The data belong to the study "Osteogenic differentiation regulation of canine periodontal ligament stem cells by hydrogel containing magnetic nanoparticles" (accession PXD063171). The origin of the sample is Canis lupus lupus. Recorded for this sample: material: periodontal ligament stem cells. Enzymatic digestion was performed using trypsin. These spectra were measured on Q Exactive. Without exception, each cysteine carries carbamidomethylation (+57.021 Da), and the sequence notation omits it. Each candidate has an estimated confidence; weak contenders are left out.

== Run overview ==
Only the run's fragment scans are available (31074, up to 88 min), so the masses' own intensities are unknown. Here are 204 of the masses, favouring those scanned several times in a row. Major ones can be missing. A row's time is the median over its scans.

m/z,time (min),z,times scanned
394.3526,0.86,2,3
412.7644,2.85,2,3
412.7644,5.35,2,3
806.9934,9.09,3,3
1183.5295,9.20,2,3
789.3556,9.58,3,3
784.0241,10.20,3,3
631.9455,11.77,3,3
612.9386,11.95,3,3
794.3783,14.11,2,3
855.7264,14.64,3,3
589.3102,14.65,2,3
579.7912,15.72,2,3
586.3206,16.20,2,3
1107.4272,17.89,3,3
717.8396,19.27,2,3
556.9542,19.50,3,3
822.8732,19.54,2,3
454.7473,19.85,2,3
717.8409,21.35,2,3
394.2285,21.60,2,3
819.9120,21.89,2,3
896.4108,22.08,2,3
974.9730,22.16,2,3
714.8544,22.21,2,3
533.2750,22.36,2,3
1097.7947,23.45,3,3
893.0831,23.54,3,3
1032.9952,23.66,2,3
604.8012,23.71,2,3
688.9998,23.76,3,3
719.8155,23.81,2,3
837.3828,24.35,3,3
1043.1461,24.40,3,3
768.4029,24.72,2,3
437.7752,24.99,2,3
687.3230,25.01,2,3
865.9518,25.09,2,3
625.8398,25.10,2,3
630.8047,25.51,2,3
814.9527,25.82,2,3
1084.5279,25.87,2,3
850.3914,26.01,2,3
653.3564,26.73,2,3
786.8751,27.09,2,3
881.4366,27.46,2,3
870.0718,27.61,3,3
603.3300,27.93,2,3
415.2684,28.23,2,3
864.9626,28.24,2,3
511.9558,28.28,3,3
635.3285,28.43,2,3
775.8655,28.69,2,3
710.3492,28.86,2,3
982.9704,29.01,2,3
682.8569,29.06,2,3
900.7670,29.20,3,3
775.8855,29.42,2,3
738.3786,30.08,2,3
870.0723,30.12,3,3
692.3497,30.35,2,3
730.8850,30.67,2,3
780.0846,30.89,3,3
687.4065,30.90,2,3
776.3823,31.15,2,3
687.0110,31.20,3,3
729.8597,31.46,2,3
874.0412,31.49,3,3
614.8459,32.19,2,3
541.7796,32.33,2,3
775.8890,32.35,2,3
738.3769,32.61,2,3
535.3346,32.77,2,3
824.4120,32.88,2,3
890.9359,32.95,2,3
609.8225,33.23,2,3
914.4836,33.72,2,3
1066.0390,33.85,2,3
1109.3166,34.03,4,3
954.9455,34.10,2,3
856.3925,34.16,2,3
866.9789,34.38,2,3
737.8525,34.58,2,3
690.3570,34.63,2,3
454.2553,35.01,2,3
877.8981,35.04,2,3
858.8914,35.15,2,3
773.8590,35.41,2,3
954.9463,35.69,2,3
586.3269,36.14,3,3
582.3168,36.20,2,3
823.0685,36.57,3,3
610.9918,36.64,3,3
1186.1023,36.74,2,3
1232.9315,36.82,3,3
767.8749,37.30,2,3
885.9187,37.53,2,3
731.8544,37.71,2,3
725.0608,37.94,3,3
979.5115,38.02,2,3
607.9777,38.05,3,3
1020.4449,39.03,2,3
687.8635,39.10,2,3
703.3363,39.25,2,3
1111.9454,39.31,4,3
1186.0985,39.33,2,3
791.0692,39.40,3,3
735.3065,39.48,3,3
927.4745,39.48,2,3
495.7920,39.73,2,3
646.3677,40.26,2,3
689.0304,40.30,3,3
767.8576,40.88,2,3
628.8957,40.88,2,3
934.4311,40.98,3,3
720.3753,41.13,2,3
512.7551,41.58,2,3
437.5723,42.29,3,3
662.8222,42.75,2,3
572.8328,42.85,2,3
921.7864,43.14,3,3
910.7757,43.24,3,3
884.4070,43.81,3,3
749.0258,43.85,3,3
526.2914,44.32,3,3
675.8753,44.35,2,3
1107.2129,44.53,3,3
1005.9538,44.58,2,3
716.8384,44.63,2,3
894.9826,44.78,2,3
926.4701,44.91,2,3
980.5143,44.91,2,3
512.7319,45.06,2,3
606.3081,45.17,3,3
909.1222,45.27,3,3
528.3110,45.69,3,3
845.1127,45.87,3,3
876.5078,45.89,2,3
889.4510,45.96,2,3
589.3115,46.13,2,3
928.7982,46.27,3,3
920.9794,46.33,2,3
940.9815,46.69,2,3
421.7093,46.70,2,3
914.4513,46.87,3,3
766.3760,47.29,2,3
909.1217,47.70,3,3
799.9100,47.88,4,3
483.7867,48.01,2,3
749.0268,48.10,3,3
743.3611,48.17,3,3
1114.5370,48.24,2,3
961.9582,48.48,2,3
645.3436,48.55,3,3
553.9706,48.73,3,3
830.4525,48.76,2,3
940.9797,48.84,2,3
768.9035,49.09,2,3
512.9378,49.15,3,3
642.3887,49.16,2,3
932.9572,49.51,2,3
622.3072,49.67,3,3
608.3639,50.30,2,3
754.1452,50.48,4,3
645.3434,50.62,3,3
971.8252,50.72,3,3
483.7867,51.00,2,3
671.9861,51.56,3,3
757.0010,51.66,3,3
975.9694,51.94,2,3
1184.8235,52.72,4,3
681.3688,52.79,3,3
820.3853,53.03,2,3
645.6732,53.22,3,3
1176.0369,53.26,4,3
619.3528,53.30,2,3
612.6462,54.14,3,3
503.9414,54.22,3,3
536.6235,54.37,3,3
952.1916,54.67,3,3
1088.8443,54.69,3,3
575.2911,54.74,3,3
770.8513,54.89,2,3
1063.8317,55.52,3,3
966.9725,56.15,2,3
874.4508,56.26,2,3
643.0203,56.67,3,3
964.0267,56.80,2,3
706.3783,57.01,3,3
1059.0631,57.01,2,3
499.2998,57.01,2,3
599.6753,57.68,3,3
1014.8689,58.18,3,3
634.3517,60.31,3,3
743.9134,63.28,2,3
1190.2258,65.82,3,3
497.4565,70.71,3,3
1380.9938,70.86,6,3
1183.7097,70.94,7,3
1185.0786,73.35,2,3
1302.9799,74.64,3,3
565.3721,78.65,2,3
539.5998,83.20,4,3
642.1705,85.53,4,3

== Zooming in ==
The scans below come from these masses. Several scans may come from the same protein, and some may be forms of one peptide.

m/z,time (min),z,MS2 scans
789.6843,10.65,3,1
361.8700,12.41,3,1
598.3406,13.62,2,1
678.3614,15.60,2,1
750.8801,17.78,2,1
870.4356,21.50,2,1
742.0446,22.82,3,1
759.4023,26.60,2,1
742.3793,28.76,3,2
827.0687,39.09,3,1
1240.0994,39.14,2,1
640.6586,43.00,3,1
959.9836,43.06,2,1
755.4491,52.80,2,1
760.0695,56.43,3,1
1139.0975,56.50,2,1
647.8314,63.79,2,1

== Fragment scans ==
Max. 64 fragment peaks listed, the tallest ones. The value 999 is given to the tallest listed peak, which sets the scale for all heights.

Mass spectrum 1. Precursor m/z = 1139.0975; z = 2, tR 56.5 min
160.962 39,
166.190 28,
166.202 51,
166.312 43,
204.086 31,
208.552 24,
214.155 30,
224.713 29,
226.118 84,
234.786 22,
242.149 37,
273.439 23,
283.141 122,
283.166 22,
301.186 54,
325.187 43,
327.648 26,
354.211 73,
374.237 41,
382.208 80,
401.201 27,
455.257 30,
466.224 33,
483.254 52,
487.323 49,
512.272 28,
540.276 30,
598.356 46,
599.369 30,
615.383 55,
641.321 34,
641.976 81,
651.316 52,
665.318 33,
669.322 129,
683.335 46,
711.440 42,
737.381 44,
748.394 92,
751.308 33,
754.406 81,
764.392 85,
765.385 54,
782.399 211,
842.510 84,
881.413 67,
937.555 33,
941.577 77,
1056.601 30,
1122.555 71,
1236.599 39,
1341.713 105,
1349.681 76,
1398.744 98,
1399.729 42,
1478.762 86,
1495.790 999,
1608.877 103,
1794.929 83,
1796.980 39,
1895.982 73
Peak labels: 226.12 [PQ internal] | 242.15 [LGA internal] | 283.14 [b3] | 325.19 [PQV internal] | 354.21 [a4] | 374.24 [y3] | 382.21 [b4] | 401.20 [TGEL internal] | 455.26 [a5] | 466.22 [b5-NH3] | 483.25 [b5] | 487.32 [y4] | 540.28 [b6] | 598.36 [y6-NH3] | 615.38 [y6] | 641.32 [a7] | 651.32 [b7-H2O] | 669.32 [b7] | 711.44 [y7-NH3] | 748.39 [y15(2+)] | 754.41 [a8] | 764.39 [b8-H2O] | 765.39 [b8-NH3] | 782.40 [b8] | 842.51 [y8] | 941.58 [y9] | 1056.60 [y10] | 1341.71 [y13] | 1398.74 [y14] | 1478.76 [y15-NH3] | 1495.79 [y15] | 1608.88 [y16] | 1794.93 [y18] | 1895.98 [y19]
Candidates, best first:
  GPQVTGELPGPGMDVNLGALNLK - 99%
Source protein: AHNAK nucleoprotein (AHNAK, A0A8C0MJ24)

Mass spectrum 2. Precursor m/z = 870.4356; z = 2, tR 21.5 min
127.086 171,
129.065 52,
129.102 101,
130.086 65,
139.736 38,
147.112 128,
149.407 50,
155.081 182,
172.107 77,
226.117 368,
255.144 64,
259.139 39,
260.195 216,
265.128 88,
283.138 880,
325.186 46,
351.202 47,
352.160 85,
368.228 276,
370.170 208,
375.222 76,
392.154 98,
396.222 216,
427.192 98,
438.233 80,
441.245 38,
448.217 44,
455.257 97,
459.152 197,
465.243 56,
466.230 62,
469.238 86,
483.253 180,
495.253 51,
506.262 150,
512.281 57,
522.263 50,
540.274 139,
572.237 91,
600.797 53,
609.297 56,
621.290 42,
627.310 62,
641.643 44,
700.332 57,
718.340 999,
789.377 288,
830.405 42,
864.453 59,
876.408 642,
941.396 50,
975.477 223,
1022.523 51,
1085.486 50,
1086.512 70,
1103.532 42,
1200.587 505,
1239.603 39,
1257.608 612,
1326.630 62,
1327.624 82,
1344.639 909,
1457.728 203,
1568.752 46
Peak labels: 127.09 [a2] | 129.10 [y1-H2O] | 130.09 [y1-NH3] | 147.11 [y1] | 155.08 [b2] | 226.12 [PQ internal] | 255.14 [a3] | 260.20 [y2] | 265.13 [b3-H2O] | 283.14 [b3] | 325.19 [PQV internal] | 368.23 [a4] | 370.17 [SGPQ internal] | 375.22 [y3] | 396.22 [b4] | 455.26 [a5] | 459.15 [PDMD internal] | 465.24 [b5-H2O] | 466.23 [b5-NH3] | 483.25 [b5] | 506.26 [y4] | 512.28 [a6] | 522.26 [b6-H2O] | 540.27 [b6] | 572.24 [PDMDL internal] | 600.80 [y11(2+)] | 621.29 [y5] | 700.33 [y6-H2O] | 718.34 [y6] | 789.38 [y7] | 864.45 [b9] | 876.41 [y8] | 975.48 [y9] | 1022.52 [b11] | 1086.51 [y10-NH3] | 1103.53 [y10] | 1200.59 [y11] | 1239.60 [y12-H2O] | 1257.61 [y12] | 1326.63 [y13-H2O] | 1327.62 [y13-NH3] | 1344.64 [y13] | 1457.73 [y14] | 1568.75 [y15-NH3]
Candidates, best first:
  GPQISGPQVSAPDMDLK - 99%
Source protein: AHNAK nucleoprotein (AHNAK, A0A8C0MJ24)

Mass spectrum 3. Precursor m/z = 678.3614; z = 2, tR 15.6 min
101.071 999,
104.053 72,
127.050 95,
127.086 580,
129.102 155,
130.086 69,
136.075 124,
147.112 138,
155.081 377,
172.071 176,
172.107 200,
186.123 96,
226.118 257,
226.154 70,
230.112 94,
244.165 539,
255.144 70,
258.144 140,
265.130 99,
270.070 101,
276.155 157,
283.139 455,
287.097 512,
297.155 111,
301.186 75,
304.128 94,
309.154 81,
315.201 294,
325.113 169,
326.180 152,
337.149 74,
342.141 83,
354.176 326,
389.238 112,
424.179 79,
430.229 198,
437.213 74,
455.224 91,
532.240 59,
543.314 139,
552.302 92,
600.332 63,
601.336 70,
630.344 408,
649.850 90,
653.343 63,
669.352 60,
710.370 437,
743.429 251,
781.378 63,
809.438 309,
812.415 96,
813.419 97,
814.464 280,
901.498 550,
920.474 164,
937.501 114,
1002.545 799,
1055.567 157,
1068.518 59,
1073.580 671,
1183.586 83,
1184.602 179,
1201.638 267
Peak labels: 101.07 [imm. Q] | 127.09 [a2] | 129.10 [y1-H2O] | 130.09 [y1-NH3] | 147.11 [y1] | 155.08 [b2] | 226.12 [PQ internal] | 226.15 [y2-H2O] | 244.17 [y2] | 255.14 [a3] | 265.13 [b3-H2O] | 283.14 [b3] | 297.16 [PQA internal] | 315.20 [y3] | 326.18 [a4] | 337.15 [b4-NH3] | 354.18 [b4] | 430.23 [y4] | 437.21 [b5-H2O] | 455.22 [b5] | 543.31 [y5] | 630.34 [y6] | 649.85 [y13(2+)] | 669.35 [precursor-H2O(2+)] | 743.43 [y7] | 814.46 [y8] | 901.50 [y9] | 1002.55 [y10] | 1055.57 [y11-H2O] | 1073.58 [y11] | 1184.60 [y12-NH3] | 1201.64 [y12]
Candidates, best first:
  GPQATSALSLDAPK - 99%
Source protein: AHNAK nucleoprotein (AHNAK, A0A8C0MJ24)
Likely co-fragmented peptide: GNDMQVGTYIEK, 2+, precursor 677.82. Ions: 172.07 [b2] | 276.16 [y2] | 287.10 [b3] | 389.24 [y3] | 552.30 [y4] | 710.37 [y6] | 809.44 [y7] | 937.50 [y8]

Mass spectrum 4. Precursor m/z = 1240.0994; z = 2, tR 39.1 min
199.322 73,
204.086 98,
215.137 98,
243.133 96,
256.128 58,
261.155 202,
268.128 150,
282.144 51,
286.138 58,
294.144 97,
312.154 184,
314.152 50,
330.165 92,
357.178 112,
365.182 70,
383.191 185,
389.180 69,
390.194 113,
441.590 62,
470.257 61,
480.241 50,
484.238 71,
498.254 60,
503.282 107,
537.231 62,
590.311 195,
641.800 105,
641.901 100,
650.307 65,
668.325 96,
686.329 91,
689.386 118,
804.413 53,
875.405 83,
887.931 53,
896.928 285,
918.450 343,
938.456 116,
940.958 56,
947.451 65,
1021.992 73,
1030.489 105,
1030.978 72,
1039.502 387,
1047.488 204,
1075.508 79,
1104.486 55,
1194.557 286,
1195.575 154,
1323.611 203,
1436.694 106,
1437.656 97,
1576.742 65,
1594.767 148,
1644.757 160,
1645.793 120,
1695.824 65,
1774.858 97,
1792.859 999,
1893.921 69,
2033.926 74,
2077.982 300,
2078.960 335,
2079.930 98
Peak labels: 215.14 [a2] | 243.13 [b2] | 256.13 [SAP internal] | 261.16 [y3] | 268.13 [PST-H2O internal] | 286.14 [PST internal] | 312.15 [b3-H2O] | 330.17 [b3] | 357.18 [APST internal] | 383.19 [b4-H2O] | 390.19 [y4] | 470.26 [a5] | 480.24 [b5-H2O] | 484.24 [PSTPT internal] | 498.25 [b5] | 503.28 [y5] | 590.31 [y6] | 668.33 [b7-H2O] | 686.33 [b7] | 689.39 [y7] | 804.41 [y8] | 887.93 [y18-H2O(2+)] | 896.93 [y18(2+)] | 918.45 [y10] | 938.46 [y19-H2O(2+)] | 947.45 [y19(2+)] | 1030.49 [y11-NH3] | 1030.98 [y21-NH3(2+)] | 1039.50 [y21(2+)] | 1047.49 [y11] | 1194.56 [y12] | 1323.61 [y13] | 1436.69 [y14] | 1576.74 [y16-H2O] | 1594.77 [y16] | 1695.82 [y17] | 1774.86 [y18-H2O] | 1792.86 [y18] | 1893.92 [y19] | 2077.98 [y21]
Candidates, best first:
  ELSAPSTPTGTLEFEGGDVSLEGGK picked at isotope +1 - 99%
Source protein: AHNAK nucleoprotein (AHNAK, A0A8C0MJ24)

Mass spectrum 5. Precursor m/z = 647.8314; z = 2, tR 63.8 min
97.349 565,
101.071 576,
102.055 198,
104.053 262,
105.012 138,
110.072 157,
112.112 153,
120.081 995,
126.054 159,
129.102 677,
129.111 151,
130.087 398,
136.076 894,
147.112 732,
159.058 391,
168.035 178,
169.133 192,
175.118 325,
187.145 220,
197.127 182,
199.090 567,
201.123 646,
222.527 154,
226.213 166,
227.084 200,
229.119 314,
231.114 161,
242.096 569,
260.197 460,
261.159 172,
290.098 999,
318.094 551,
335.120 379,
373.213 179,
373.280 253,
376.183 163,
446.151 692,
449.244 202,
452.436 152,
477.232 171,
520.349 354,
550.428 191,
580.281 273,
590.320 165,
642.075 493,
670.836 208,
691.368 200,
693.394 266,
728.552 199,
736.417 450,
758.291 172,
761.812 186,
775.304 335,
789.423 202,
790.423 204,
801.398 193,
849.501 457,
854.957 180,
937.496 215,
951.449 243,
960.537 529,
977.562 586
Peak labels: 101.07 [imm. Q] | 104.05 [imm. M] | 120.08 [imm. F] | 129.10 [y1-H2O] | 130.09 [y1-NH3] | 147.11 [y1] | 159.06 [a1] | 260.20 [y2] | 261.16 [FI internal] | 290.10 [a2] | 318.09 [b2] | 373.28 [y3] | 376.18 [DFI internal] | 446.15 [b3] | 477.23 [LTDF internal] | 520.35 [y4] | 736.42 [y6] | 758.29 [b6-NH3] | 775.30 [b6] | 849.50 [y7] | 960.54 [y8-NH3] | 977.56 [y8]
Candidates, best first:
  [Delta:H(2)C(2)]-CMQLTDFILK - 90%
Source protein: Large ribosomal subunit protein eL14 (A0A8C0T7F9)

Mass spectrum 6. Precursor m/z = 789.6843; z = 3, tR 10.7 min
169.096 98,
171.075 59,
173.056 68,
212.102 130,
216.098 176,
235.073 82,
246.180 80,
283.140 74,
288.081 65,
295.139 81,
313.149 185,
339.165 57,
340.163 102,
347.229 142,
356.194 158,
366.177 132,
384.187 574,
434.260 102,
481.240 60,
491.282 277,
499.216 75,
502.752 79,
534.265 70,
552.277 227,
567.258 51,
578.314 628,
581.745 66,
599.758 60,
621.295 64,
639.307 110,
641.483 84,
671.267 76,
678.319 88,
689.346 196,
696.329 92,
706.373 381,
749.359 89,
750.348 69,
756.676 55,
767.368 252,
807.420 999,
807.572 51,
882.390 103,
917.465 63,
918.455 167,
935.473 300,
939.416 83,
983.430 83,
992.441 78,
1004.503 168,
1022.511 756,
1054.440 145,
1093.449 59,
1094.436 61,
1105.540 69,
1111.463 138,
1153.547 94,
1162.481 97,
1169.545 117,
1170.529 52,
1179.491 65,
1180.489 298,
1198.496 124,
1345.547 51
Peak labels: no assignments
Candidates, best first: unknown
Some peaks fit a peptide that may have been co-isolated: APNTPASGANGDGSM[Oxidation]SQTQSGSTVK, 3+, precursor 789.35. Ions: 169.10 [b2] | 246.18 [y2] | 283.14 [b3] | 347.23 [y3] | 384.19 [b4] | 434.26 [y4] | 481.24 [b5] | 491.28 [y5] | 552.28 [b6] | 578.31 [y6] | 639.31 [b7] | 696.33 [b8] | 706.37 [y7] | 767.37 [b9] | 807.42 [y8] | 935.47 [y9] | 1022.51 [y10] | 1169.55 [y11]

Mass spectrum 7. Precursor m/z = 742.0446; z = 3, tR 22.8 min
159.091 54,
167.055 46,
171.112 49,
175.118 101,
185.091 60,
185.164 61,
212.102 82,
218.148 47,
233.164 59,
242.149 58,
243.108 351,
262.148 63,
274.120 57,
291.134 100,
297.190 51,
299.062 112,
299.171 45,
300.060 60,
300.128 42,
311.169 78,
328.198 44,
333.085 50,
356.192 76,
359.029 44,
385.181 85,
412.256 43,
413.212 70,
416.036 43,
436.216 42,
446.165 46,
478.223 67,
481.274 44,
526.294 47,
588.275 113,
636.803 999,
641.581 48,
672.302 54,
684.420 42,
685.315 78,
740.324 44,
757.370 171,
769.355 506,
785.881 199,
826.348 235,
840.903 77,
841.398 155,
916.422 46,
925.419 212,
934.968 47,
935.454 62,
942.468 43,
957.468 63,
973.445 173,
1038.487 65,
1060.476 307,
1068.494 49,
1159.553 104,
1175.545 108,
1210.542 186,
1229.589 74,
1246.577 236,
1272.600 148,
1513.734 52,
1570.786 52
Peak labels: 171.11 [IG internal] | 175.12 [y1] | 212.10 [GPG internal] | 242.15 [QI internal] | 243.11 [b3] | 262.15 [y2] | 299.17 [GQI internal] | 328.20 [a4] | 356.19 [b4] | 385.18 [y7(2+)] | 412.26 [QIGL internal] | 413.21 [b5] | 478.22 [y4] | 526.29 [b6] | 672.30 [y6] | 757.37 [y15(2+)] | 769.36 [y7] | 785.88 [y16(2+)] | 840.90 [y17-H2O(2+)] | 841.40 [y17-NH3(2+)] | 916.42 [y8] | 934.97 [y19(2+)] | 973.45 [y9] | 1060.48 [y10] | 1159.55 [y11] | 1246.58 [y12] | 1513.73 [y15]
Candidates, best first:
  GGQIGLQGPGLSVSGFPGHSESR - 99%
Source protein: AHNAK nucleoprotein (AHNAK, A0A8C0MJ24)

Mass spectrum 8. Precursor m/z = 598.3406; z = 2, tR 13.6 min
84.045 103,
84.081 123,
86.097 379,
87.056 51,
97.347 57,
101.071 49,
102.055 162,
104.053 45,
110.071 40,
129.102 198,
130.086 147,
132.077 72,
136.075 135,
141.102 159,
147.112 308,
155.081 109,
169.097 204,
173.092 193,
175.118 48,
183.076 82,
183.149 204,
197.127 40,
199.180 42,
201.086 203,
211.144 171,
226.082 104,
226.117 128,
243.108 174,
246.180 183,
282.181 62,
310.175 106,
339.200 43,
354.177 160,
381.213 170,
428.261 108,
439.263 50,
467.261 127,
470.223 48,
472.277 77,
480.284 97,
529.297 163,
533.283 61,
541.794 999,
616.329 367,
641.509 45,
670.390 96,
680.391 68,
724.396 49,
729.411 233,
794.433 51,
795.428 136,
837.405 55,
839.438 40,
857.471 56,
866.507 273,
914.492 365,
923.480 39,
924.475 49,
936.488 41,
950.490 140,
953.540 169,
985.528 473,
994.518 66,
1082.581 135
Peak labels: 84.05 [imm. E-H2O] | 84.08 [imm. K-NH3] | 86.10 [imm. L/I] | 101.07 [imm. Q] | 102.06 [imm. E] | 129.10 [y1-H2O] | 130.09 [y1-NH3] | 141.10 [PA-CO internal] | 147.11 [y1] | 155.08 [GP internal] | 169.10 [PA internal] | 183.15 [a2] | 211.14 [b2] | 226.12 [PAG internal] | 246.18 [y2] | 282.18 [b3] | 339.20 [b4] | 354.18 [PAGQ internal] | 439.26 [a5] | 467.26 [b5] | 472.28 [y4] | 529.30 [y5] | 533.28 [y11-NH3(2+)] | 541.79 [y11(2+)] | 616.33 [y6] | 724.40 [b8] | 729.41 [y7] | 857.47 [y8] | 914.49 [y9] | 950.49 [b10] | 985.53 [y10] | 1082.58 [y11]
Candidates, best first:
  LPAGQISGPEVK - 99%
Source protein: AHNAK nucleoprotein (AHNAK, A0A8C0MJ24)
Likely co-fragmented peptide: EAAENSLVAYK, 2+, precursor 597.80. Ions: 201.09 [b2] | 310.18 [y2] | 381.21 [y3] | 480.28 [y4] | 680.39 [y6] | 923.48 [y8] | 994.52 [y9]

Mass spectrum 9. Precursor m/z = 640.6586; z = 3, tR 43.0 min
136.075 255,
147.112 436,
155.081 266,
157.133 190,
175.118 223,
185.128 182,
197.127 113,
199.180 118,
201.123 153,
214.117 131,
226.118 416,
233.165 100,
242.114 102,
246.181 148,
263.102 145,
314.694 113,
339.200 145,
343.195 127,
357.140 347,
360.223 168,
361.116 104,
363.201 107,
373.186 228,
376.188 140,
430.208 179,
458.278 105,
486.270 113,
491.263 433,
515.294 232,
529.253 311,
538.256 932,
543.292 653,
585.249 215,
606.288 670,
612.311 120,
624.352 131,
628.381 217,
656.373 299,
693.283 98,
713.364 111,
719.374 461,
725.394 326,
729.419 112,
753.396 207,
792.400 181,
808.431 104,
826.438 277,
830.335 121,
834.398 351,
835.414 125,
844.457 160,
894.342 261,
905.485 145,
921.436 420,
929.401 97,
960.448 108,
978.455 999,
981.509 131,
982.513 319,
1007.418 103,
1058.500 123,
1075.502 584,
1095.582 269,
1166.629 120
Peak labels: 147.11 [y1] | 155.08 [PG internal] | 201.12 [IS internal] | 214.12 [NV internal] | 226.12 [PQ internal] | 242.11 [PGS internal] | 246.18 [y2] | 339.20 [b3] | 343.20 [y3-NH3] | 357.14 [PGSD internal] | 360.22 [y3] | 361.12 [DMN internal] | 373.19 [PQF internal] | 430.21 [PQFG internal] | 458.28 [a4] | 486.27 [b4] | 491.26 [y4] | 515.29 [a5] | 529.25 [y10-H2O(2+)] | 538.26 [y10(2+)] | 543.29 [b5] | 585.25 [PGSDLD internal] | 606.29 [y5] | 628.38 [a6] | 656.37 [b6] | 719.37 [y6] | 725.39 [b7-H2O] | 826.44 [b8-H2O] | 834.40 [y7] | 844.46 [b8] | 921.44 [y8] | 960.45 [y9-H2O] | 978.46 [y9] | 981.51 [b10-NH3] | 982.51 [b10-NH3 iso1] | 1075.50 [y10]
Candidates, best first:
  LPQFGISTPGSDLDMNVK picked at isotope +1 - 99%
Source protein: AHNAK nucleoprotein (AHNAK, A0A8C0MJ24)

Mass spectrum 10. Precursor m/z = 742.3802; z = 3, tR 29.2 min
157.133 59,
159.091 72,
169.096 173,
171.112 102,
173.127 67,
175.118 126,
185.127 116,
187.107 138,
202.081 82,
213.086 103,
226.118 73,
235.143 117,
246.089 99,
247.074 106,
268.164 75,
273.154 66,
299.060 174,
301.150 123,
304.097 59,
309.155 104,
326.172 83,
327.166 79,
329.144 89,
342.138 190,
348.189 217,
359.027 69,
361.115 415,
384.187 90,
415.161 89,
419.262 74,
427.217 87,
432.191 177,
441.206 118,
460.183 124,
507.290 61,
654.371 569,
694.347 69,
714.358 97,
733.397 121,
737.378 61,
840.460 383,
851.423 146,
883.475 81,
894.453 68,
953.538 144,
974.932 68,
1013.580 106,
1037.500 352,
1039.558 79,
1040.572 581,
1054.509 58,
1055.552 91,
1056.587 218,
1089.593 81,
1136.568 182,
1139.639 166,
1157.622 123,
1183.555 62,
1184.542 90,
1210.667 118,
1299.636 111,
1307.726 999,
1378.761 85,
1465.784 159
Peak labels: 169.10 [AP internal] | 171.11 [AV internal] | 187.11 [VS internal] | 202.08 [SGG internal] | 246.09 [b3] | 247.07 [MD internal] | 268.16 [PAV internal] | 301.15 [VSGG internal] | 304.10 [GMD internal] | 327.17 [SAPA internal] | 361.12 [b4] | 432.19 [a5] | 460.18 [b5] | 654.37 [y13(2+)] | 733.40 [y15(2+)] | 840.46 [y8] | 883.48 [y19(2+)] | 953.54 [y9] | 1040.57 [y10] | 1139.64 [y11] | 1210.67 [y12] | 1307.73 [y13] | 1378.76 [y14] | 1465.78 [y15]
Candidates, best first:
  GGMDVSGGVSAPAVSLGEGHLSIK - 90%
Source protein: AHNAK nucleoprotein (AHNAK, A0A8C0MJ24)

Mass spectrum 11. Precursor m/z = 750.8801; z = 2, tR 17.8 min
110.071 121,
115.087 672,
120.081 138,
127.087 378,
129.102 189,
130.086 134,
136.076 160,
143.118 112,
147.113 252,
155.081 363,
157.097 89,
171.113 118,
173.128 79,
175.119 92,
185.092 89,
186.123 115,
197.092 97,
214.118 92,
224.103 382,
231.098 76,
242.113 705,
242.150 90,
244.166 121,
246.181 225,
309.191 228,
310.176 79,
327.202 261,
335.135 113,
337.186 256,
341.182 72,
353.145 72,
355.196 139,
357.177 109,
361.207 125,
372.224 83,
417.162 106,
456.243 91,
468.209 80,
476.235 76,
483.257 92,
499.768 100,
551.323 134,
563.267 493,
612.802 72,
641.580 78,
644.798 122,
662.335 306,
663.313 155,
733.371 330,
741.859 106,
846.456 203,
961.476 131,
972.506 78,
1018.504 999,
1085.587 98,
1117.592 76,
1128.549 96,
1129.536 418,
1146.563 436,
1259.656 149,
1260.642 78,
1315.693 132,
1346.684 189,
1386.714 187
Peak labels: 127.09 [a2] | 129.10 [y1-H2O] | 130.09 [y1-NH3] | 143.12 [AV-CO internal] | 147.11 [y1] | 155.08 [b2] | 157.10 [PS-CO internal] | 171.11 [AV internal] | 185.09 [PS internal] | 214.12 [a3] | 224.10 [b3-H2O] | 242.11 [b3] | 242.15 [LQ internal] | 246.18 [y2] | 327.20 [a4] | 337.19 [b4-H2O] | 355.20 [b4] | 357.18 [GDLA internal] | 361.21 [y3] | 417.16 [VSDD internal] | 476.24 [y4] | 483.26 [b5] | 563.27 [y5] | 662.34 [y6] | 733.37 [y7] | 846.46 [y8] | 961.48 [y9] | 1018.50 [y10] | 1128.55 [y11-H2O] | 1129.54 [y11-NH3] | 1146.56 [y11] | 1259.66 [y12] | 1346.68 [y13]
Candidates, best first:
  GPSLQGDLAVSDDVK - 99%
Source protein: AHNAK nucleoprotein (AHNAK, A0A8C0MJ24)

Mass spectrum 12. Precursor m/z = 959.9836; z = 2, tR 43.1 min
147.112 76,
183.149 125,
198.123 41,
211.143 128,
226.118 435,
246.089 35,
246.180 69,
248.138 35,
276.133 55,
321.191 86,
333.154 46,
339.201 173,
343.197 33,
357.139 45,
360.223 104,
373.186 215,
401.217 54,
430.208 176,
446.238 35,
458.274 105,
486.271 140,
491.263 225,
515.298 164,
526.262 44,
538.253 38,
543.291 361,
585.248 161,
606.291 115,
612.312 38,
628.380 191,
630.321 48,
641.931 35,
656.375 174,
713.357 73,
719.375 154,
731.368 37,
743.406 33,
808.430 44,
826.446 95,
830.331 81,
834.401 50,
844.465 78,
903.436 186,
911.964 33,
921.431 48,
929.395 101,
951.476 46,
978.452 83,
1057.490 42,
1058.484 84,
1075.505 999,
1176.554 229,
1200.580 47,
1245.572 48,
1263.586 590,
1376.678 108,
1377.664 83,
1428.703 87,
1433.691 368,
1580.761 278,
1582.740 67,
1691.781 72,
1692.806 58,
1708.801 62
Peak labels: 147.11 [y1] | 183.15 [a2] | 198.12 [PQ-CO internal] | 211.14 [b2] | 226.12 [PQ internal] | 246.09 [MN internal] | 246.18 [y2] | 248.14 [QF-CO internal] | 276.13 [QF internal] | 321.19 [b3-H2O] | 333.15 [QFG internal] | 339.20 [b3] | 343.20 [y3-NH3] | 357.14 [PGSD internal] | 360.22 [y3] | 373.19 [PQF internal] | 430.21 [PQFG internal] | 446.24 [QFGI internal] | 458.27 [a4] | 486.27 [b4] | 491.26 [y4] | 515.30 [a5] | 526.26 [b5-NH3] | 538.25 [y10(2+)] | 543.29 [b5] | 585.25 [PGSDLD internal] | 606.29 [y5] | 628.38 [a6] | 630.32 [PQFGIS internal] | 656.38 [b6] | 719.38 [y6] | 743.41 [b7] | 826.45 [b8-H2O] | 834.40 [y7] | 903.44 [y17(2+)] | 921.43 [y8] | 951.48 [precursor-NH3(2+)] | 978.45 [y9] | 1057.49 [y10-H2O] | 1058.48 [y10-NH3] | 1075.51 [y10] | 1176.55 [y11] | 1200.58 [b12] | 1245.57 [y12-H2O] | 1263.59 [y12] | 1376.68 [y13] | 1428.70 [b14] | 1433.69 [y14] | 1580.76 [y15] | 1691.78 [y16-NH3] | 1708.80 [y16]
Candidates, best first:
  LPQFGISTPGSDLDMNVK - 99%
Source protein: AHNAK nucleoprotein (AHNAK, A0A8C0MJ24)

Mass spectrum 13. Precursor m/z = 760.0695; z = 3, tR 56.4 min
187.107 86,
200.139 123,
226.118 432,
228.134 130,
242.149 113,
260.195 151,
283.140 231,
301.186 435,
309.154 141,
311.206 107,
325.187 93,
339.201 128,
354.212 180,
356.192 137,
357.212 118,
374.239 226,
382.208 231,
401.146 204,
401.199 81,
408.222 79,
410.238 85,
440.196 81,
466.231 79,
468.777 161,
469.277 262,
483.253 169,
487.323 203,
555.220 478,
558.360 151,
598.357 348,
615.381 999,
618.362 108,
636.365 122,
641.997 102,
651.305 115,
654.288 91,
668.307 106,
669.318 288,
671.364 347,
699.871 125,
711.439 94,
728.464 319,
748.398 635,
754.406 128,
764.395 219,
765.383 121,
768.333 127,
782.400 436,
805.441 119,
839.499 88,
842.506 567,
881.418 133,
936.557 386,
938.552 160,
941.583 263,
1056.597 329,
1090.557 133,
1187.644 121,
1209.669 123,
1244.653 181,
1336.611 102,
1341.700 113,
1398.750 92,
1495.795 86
Peak labels: 200.14 [QV-CO internal] | 226.12 [PQ internal] | 228.13 [QV internal] | 242.15 [LGA internal] | 260.20 [y2] | 283.14 [b3] | 309.15 [PGPG internal] | 325.19 [PQV internal] | 354.21 [a4] | 356.19 [NLGA internal] | 357.21 [y3-NH3] | 374.24 [y3] | 382.21 [b4] | 401.15 [PGMD internal] | 401.20 [TGEL internal] | 440.20 [PGPGM internal] | 466.23 [b5-NH3] | 483.25 [b5] | 487.32 [y4] | 555.22 [PGPGMD internal] | 558.36 [y5] | 598.36 [y6-NH3] | 615.38 [y6] | 651.31 [b7-H2O] | 669.32 [b7] | 671.36 [y13(2+)] | 699.87 [y14(2+)] | 711.44 [y7-NH3] | 728.46 [y7] | 748.40 [y15(2+)] | 754.41 [a8] | 764.40 [b8-H2O] | 765.38 [b8-NH3] | 782.40 [b8] | 842.51 [y8] | 941.58 [y9] | 1056.60 [y10] | 1090.56 [b12] | 1187.64 [y11] | 1244.65 [y12] | 1336.61 [b14] | 1341.70 [y13] | 1398.75 [y14] | 1495.80 [y15]
Candidates, best first:
  GPQVTGELPGPGMDVNLGALNLK picked at isotope +1 - 99%
Source protein: AHNAK nucleoprotein (AHNAK, A0A8C0MJ24)

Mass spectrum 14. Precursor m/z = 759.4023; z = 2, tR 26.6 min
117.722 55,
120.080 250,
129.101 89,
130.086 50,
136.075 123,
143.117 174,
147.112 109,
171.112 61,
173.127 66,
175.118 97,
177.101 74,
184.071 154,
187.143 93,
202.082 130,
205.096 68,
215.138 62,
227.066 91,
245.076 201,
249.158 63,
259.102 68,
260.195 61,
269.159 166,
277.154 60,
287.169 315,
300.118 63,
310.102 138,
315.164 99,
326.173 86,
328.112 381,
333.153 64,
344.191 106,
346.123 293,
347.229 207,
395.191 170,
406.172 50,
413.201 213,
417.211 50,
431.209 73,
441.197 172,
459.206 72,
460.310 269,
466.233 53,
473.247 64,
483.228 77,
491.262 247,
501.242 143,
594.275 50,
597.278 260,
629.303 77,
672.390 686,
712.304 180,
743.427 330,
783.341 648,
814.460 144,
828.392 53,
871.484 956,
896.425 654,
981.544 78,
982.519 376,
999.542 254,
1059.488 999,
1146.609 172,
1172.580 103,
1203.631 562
Peak labels: 120.08 [imm. F] | 129.10 [y1-H2O] | 130.09 [y1-NH3] | 143.12 [GI-CO internal] | 147.11 [y1] | 171.11 [GI internal] | 177.10 [GF-CO internal] | 184.07 [b3-H2O] | 202.08 [b3] | 205.10 [GF internal] | 260.20 [y2] | 287.17 [a4] | 315.16 [b4] | 333.15 [GFQ internal] | 347.23 [y3] | 413.20 [PDIS internal] | 460.31 [y4] | 501.24 [b6-H2O] | 629.30 [b7-H2O] | 672.39 [y6] | 743.43 [y7] | 814.46 [y8] | 828.39 [b10-H2O] | 871.48 [y9] | 982.52 [y10-NH3] | 999.54 [y10] | 1146.61 [y11] | 1203.63 [y12]
Candidates, best first:
  GSGIGFQGAAPDISIK - 99%
Source protein: AHNAK nucleoprotein (AHNAK, A0A8C0MJ24)
Likely co-fragmented peptide: EDTIYIADMQYR, 2+, precursor 759.35. Ions: 175.12 [y1] | 245.08 [b2] | 346.12 [b3] | 459.21 [b4] | 597.28 [y4] | 712.30 [y5] | 783.34 [y6] | 896.43 [y7] | 1059.49 [y8]

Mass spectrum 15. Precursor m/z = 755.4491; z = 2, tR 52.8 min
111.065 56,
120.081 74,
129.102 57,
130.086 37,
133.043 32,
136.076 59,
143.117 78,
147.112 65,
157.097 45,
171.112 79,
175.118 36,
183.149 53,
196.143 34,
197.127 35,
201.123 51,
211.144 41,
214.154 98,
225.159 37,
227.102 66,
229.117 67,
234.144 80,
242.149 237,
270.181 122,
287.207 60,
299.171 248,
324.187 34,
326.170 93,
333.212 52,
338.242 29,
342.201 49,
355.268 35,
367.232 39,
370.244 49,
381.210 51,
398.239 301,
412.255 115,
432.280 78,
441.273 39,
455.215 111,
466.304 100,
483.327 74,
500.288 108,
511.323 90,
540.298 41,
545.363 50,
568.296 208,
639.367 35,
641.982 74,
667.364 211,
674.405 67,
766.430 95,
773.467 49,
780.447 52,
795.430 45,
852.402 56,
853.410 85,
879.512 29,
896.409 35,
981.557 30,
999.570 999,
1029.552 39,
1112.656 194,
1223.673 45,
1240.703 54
Peak labels: 129.10 [a2] | 130.09 [y1-NH3] | 143.12 [GI-CO internal] | 147.11 [y1] | 157.10 [b2] | 171.11 [GI internal] | 183.15 [LP-CO internal] | 201.12 [EV-CO internal] | 211.14 [LP internal] | 214.15 [IQ-CO internal] | 227.10 [PE internal] | 229.12 [EV internal] | 234.14 [y2] | 242.15 [IQ internal] | 270.18 [b3] | 299.17 [GIQ internal] | 326.17 [PEV internal] | 333.21 [y3] | 342.20 [VEL internal] | 370.24 [a4] | 381.21 [b4-NH3] | 398.24 [b4] | 412.26 [GIQL internal] | 432.28 [y4] | 441.27 [VELV internal] | 455.22 [PEVE internal] | 483.33 [a5] | 500.29 [y9(2+)] | 511.32 [b5] | 545.36 [y5] | 568.30 [PEVEL internal] | 667.36 [PEVELV internal] | 674.41 [y6] | 773.47 [y7] | 981.56 [y9-H2O] | 999.57 [y9] | 1112.66 [y10] | 1223.67 [y11-NH3] | 1240.70 [y11]
Candidates, best first:
  VGIQLPEVELVVSK - 99%
Source protein: AHNAK nucleoprotein (AHNAK, A0A8C0MJ24)

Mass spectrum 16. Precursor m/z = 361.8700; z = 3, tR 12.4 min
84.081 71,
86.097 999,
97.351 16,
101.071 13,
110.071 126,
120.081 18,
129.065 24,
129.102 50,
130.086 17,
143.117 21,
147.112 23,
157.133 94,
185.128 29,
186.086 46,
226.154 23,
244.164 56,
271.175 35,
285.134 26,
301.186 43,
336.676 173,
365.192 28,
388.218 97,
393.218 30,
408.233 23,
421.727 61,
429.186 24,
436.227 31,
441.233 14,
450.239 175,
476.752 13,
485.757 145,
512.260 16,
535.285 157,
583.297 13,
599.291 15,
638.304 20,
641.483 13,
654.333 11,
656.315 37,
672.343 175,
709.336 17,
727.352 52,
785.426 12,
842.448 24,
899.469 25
Peak labels: 84.08 [imm. K-NH3] | 86.10 [imm. L/I] | 101.07 [AG-CO internal] | 110.07 [imm. H] | 120.08 [imm. F] | 129.07 [AG internal] | 129.10 [y1-H2O] | 130.09 [y1-NH3] | 147.11 [y1] | 157.13 [a2] | 185.13 [b2] | 186.09 [AGG internal] | 226.15 [y2-H2O] | 244.16 [y2] | 285.13 [HF internal] | 301.19 [y3] | 336.68 [y6(2+)] | 365.19 [GGLH internal] | 388.22 [y4] | 393.22 [y7(2+)] | 421.73 [y8(2+)] | 429.19 [HFSG internal] | 441.23 [y9-H2O(2+)] | 450.24 [y9(2+)] | 476.75 [y10-H2O(2+)] | 485.76 [y10(2+)] | 535.29 [y5] | 654.33 [y6-H2O] | 672.34 [y6] | 785.43 [y7] | 842.45 [y8] | 899.47 [y9]
Candidates, best first:
  IAGGLHFSGPK - 99%
Source protein: AHNAK nucleoprotein (AHNAK, A0A8C0MJ24)

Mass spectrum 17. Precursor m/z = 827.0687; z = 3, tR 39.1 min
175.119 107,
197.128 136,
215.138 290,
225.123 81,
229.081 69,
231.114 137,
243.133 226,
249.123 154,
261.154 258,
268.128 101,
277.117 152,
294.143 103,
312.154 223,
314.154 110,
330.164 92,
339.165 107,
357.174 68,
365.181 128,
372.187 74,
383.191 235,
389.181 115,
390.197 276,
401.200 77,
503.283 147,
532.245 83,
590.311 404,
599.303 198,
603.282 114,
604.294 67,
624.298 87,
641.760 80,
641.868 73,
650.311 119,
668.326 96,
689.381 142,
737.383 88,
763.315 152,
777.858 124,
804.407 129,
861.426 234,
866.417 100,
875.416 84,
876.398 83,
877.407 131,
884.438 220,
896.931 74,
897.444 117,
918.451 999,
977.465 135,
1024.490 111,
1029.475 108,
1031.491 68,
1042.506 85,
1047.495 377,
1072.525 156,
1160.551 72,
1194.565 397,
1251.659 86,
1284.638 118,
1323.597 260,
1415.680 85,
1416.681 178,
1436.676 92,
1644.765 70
Peak labels: 215.14 [a2] | 225.12 [b2-H2O] | 243.13 [b2] | 249.12 [EF-CO internal] | 261.15 [y3] | 277.12 [EF internal] | 312.15 [b3-H2O] | 330.16 [b3] | 357.17 [APST internal] | 372.19 [y4-H2O] | 383.19 [b4-H2O] | 390.20 [y4] | 401.20 [b4] | 503.28 [y5] | 590.31 [y6] | 599.30 [PTGTLE internal] | 668.33 [b7-H2O] | 689.38 [y7] | 804.41 [y8] | 861.43 [y9] | 866.42 [b9-H2O] | 884.44 [b9] | 896.93 [y18(2+)] | 918.45 [y10] | 1024.49 [b11-H2O] | 1029.48 [y11-H2O] | 1042.51 [b11] | 1047.50 [y11] | 1194.57 [y12] | 1284.64 [b13] | 1323.60 [y13] | 1436.68 [y14]
Candidates, best first:
  ELSAPSTPTGTLEFEGGDVSLEGGK picked at isotope +1 - 99%
Source protein: AHNAK nucleoprotein (AHNAK, A0A8C0MJ24)

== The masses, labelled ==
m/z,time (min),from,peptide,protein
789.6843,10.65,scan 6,no label,-
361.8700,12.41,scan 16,IAGGLHFSGPK,AHNAK
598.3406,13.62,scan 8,LPAGQISGPEVK,AHNAK
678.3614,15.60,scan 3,GPQATSALSLDAPK,AHNAK
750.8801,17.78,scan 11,GPSLQGDLAVSDDVK,AHNAK
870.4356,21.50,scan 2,GPQISGPQVSAPDMDLK,AHNAK
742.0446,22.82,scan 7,GGQIGLQGPGLSVSGFPGHSESR,AHNAK
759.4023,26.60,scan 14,GSGIGFQGAAPDISIK,AHNAK
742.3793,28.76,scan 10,GGMDVSGGVSAPAVSLGEGHLSIK,AHNAK
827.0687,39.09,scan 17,ELSAPSTPTGTLEFEGGDVSLEGGK picked at isotope +1,AHNAK
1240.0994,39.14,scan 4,ELSAPSTPTGTLEFEGGDVSLEGGK picked at isotope +1,AHNAK
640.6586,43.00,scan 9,LPQFGISTPGSDLDMNVK picked at isotope +1,AHNAK
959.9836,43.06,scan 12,LPQFGISTPGSDLDMNVK,AHNAK
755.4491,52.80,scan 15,VGIQLPEVELVVSK,AHNAK
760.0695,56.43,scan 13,GPQVTGELPGPGMDVNLGALNLK picked at isotope +1,AHNAK
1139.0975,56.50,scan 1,GPQVTGELPGPGMDVNLGALNLK,AHNAK
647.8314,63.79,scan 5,[Delta:H(2)C(2)]-CMQLTDFILK,Large ribosomal subunit protein eL14 (A0A8C0T7F9)

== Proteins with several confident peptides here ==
- Scans 1, 2, 3, 4, 7, 8, 9, 10, 11, 12, 13, 14, 15, 16 and 17: 12 peptides of AHNAK nucleoprotein (AHNAK, A0A8C0MJ24). These scans cover residues 5613-5627, 5654-5711, 5769-5780, 5785-5800, 5824-5872, 5879-5901, 6039-6063 and 6119-6132 of its 6134 residues.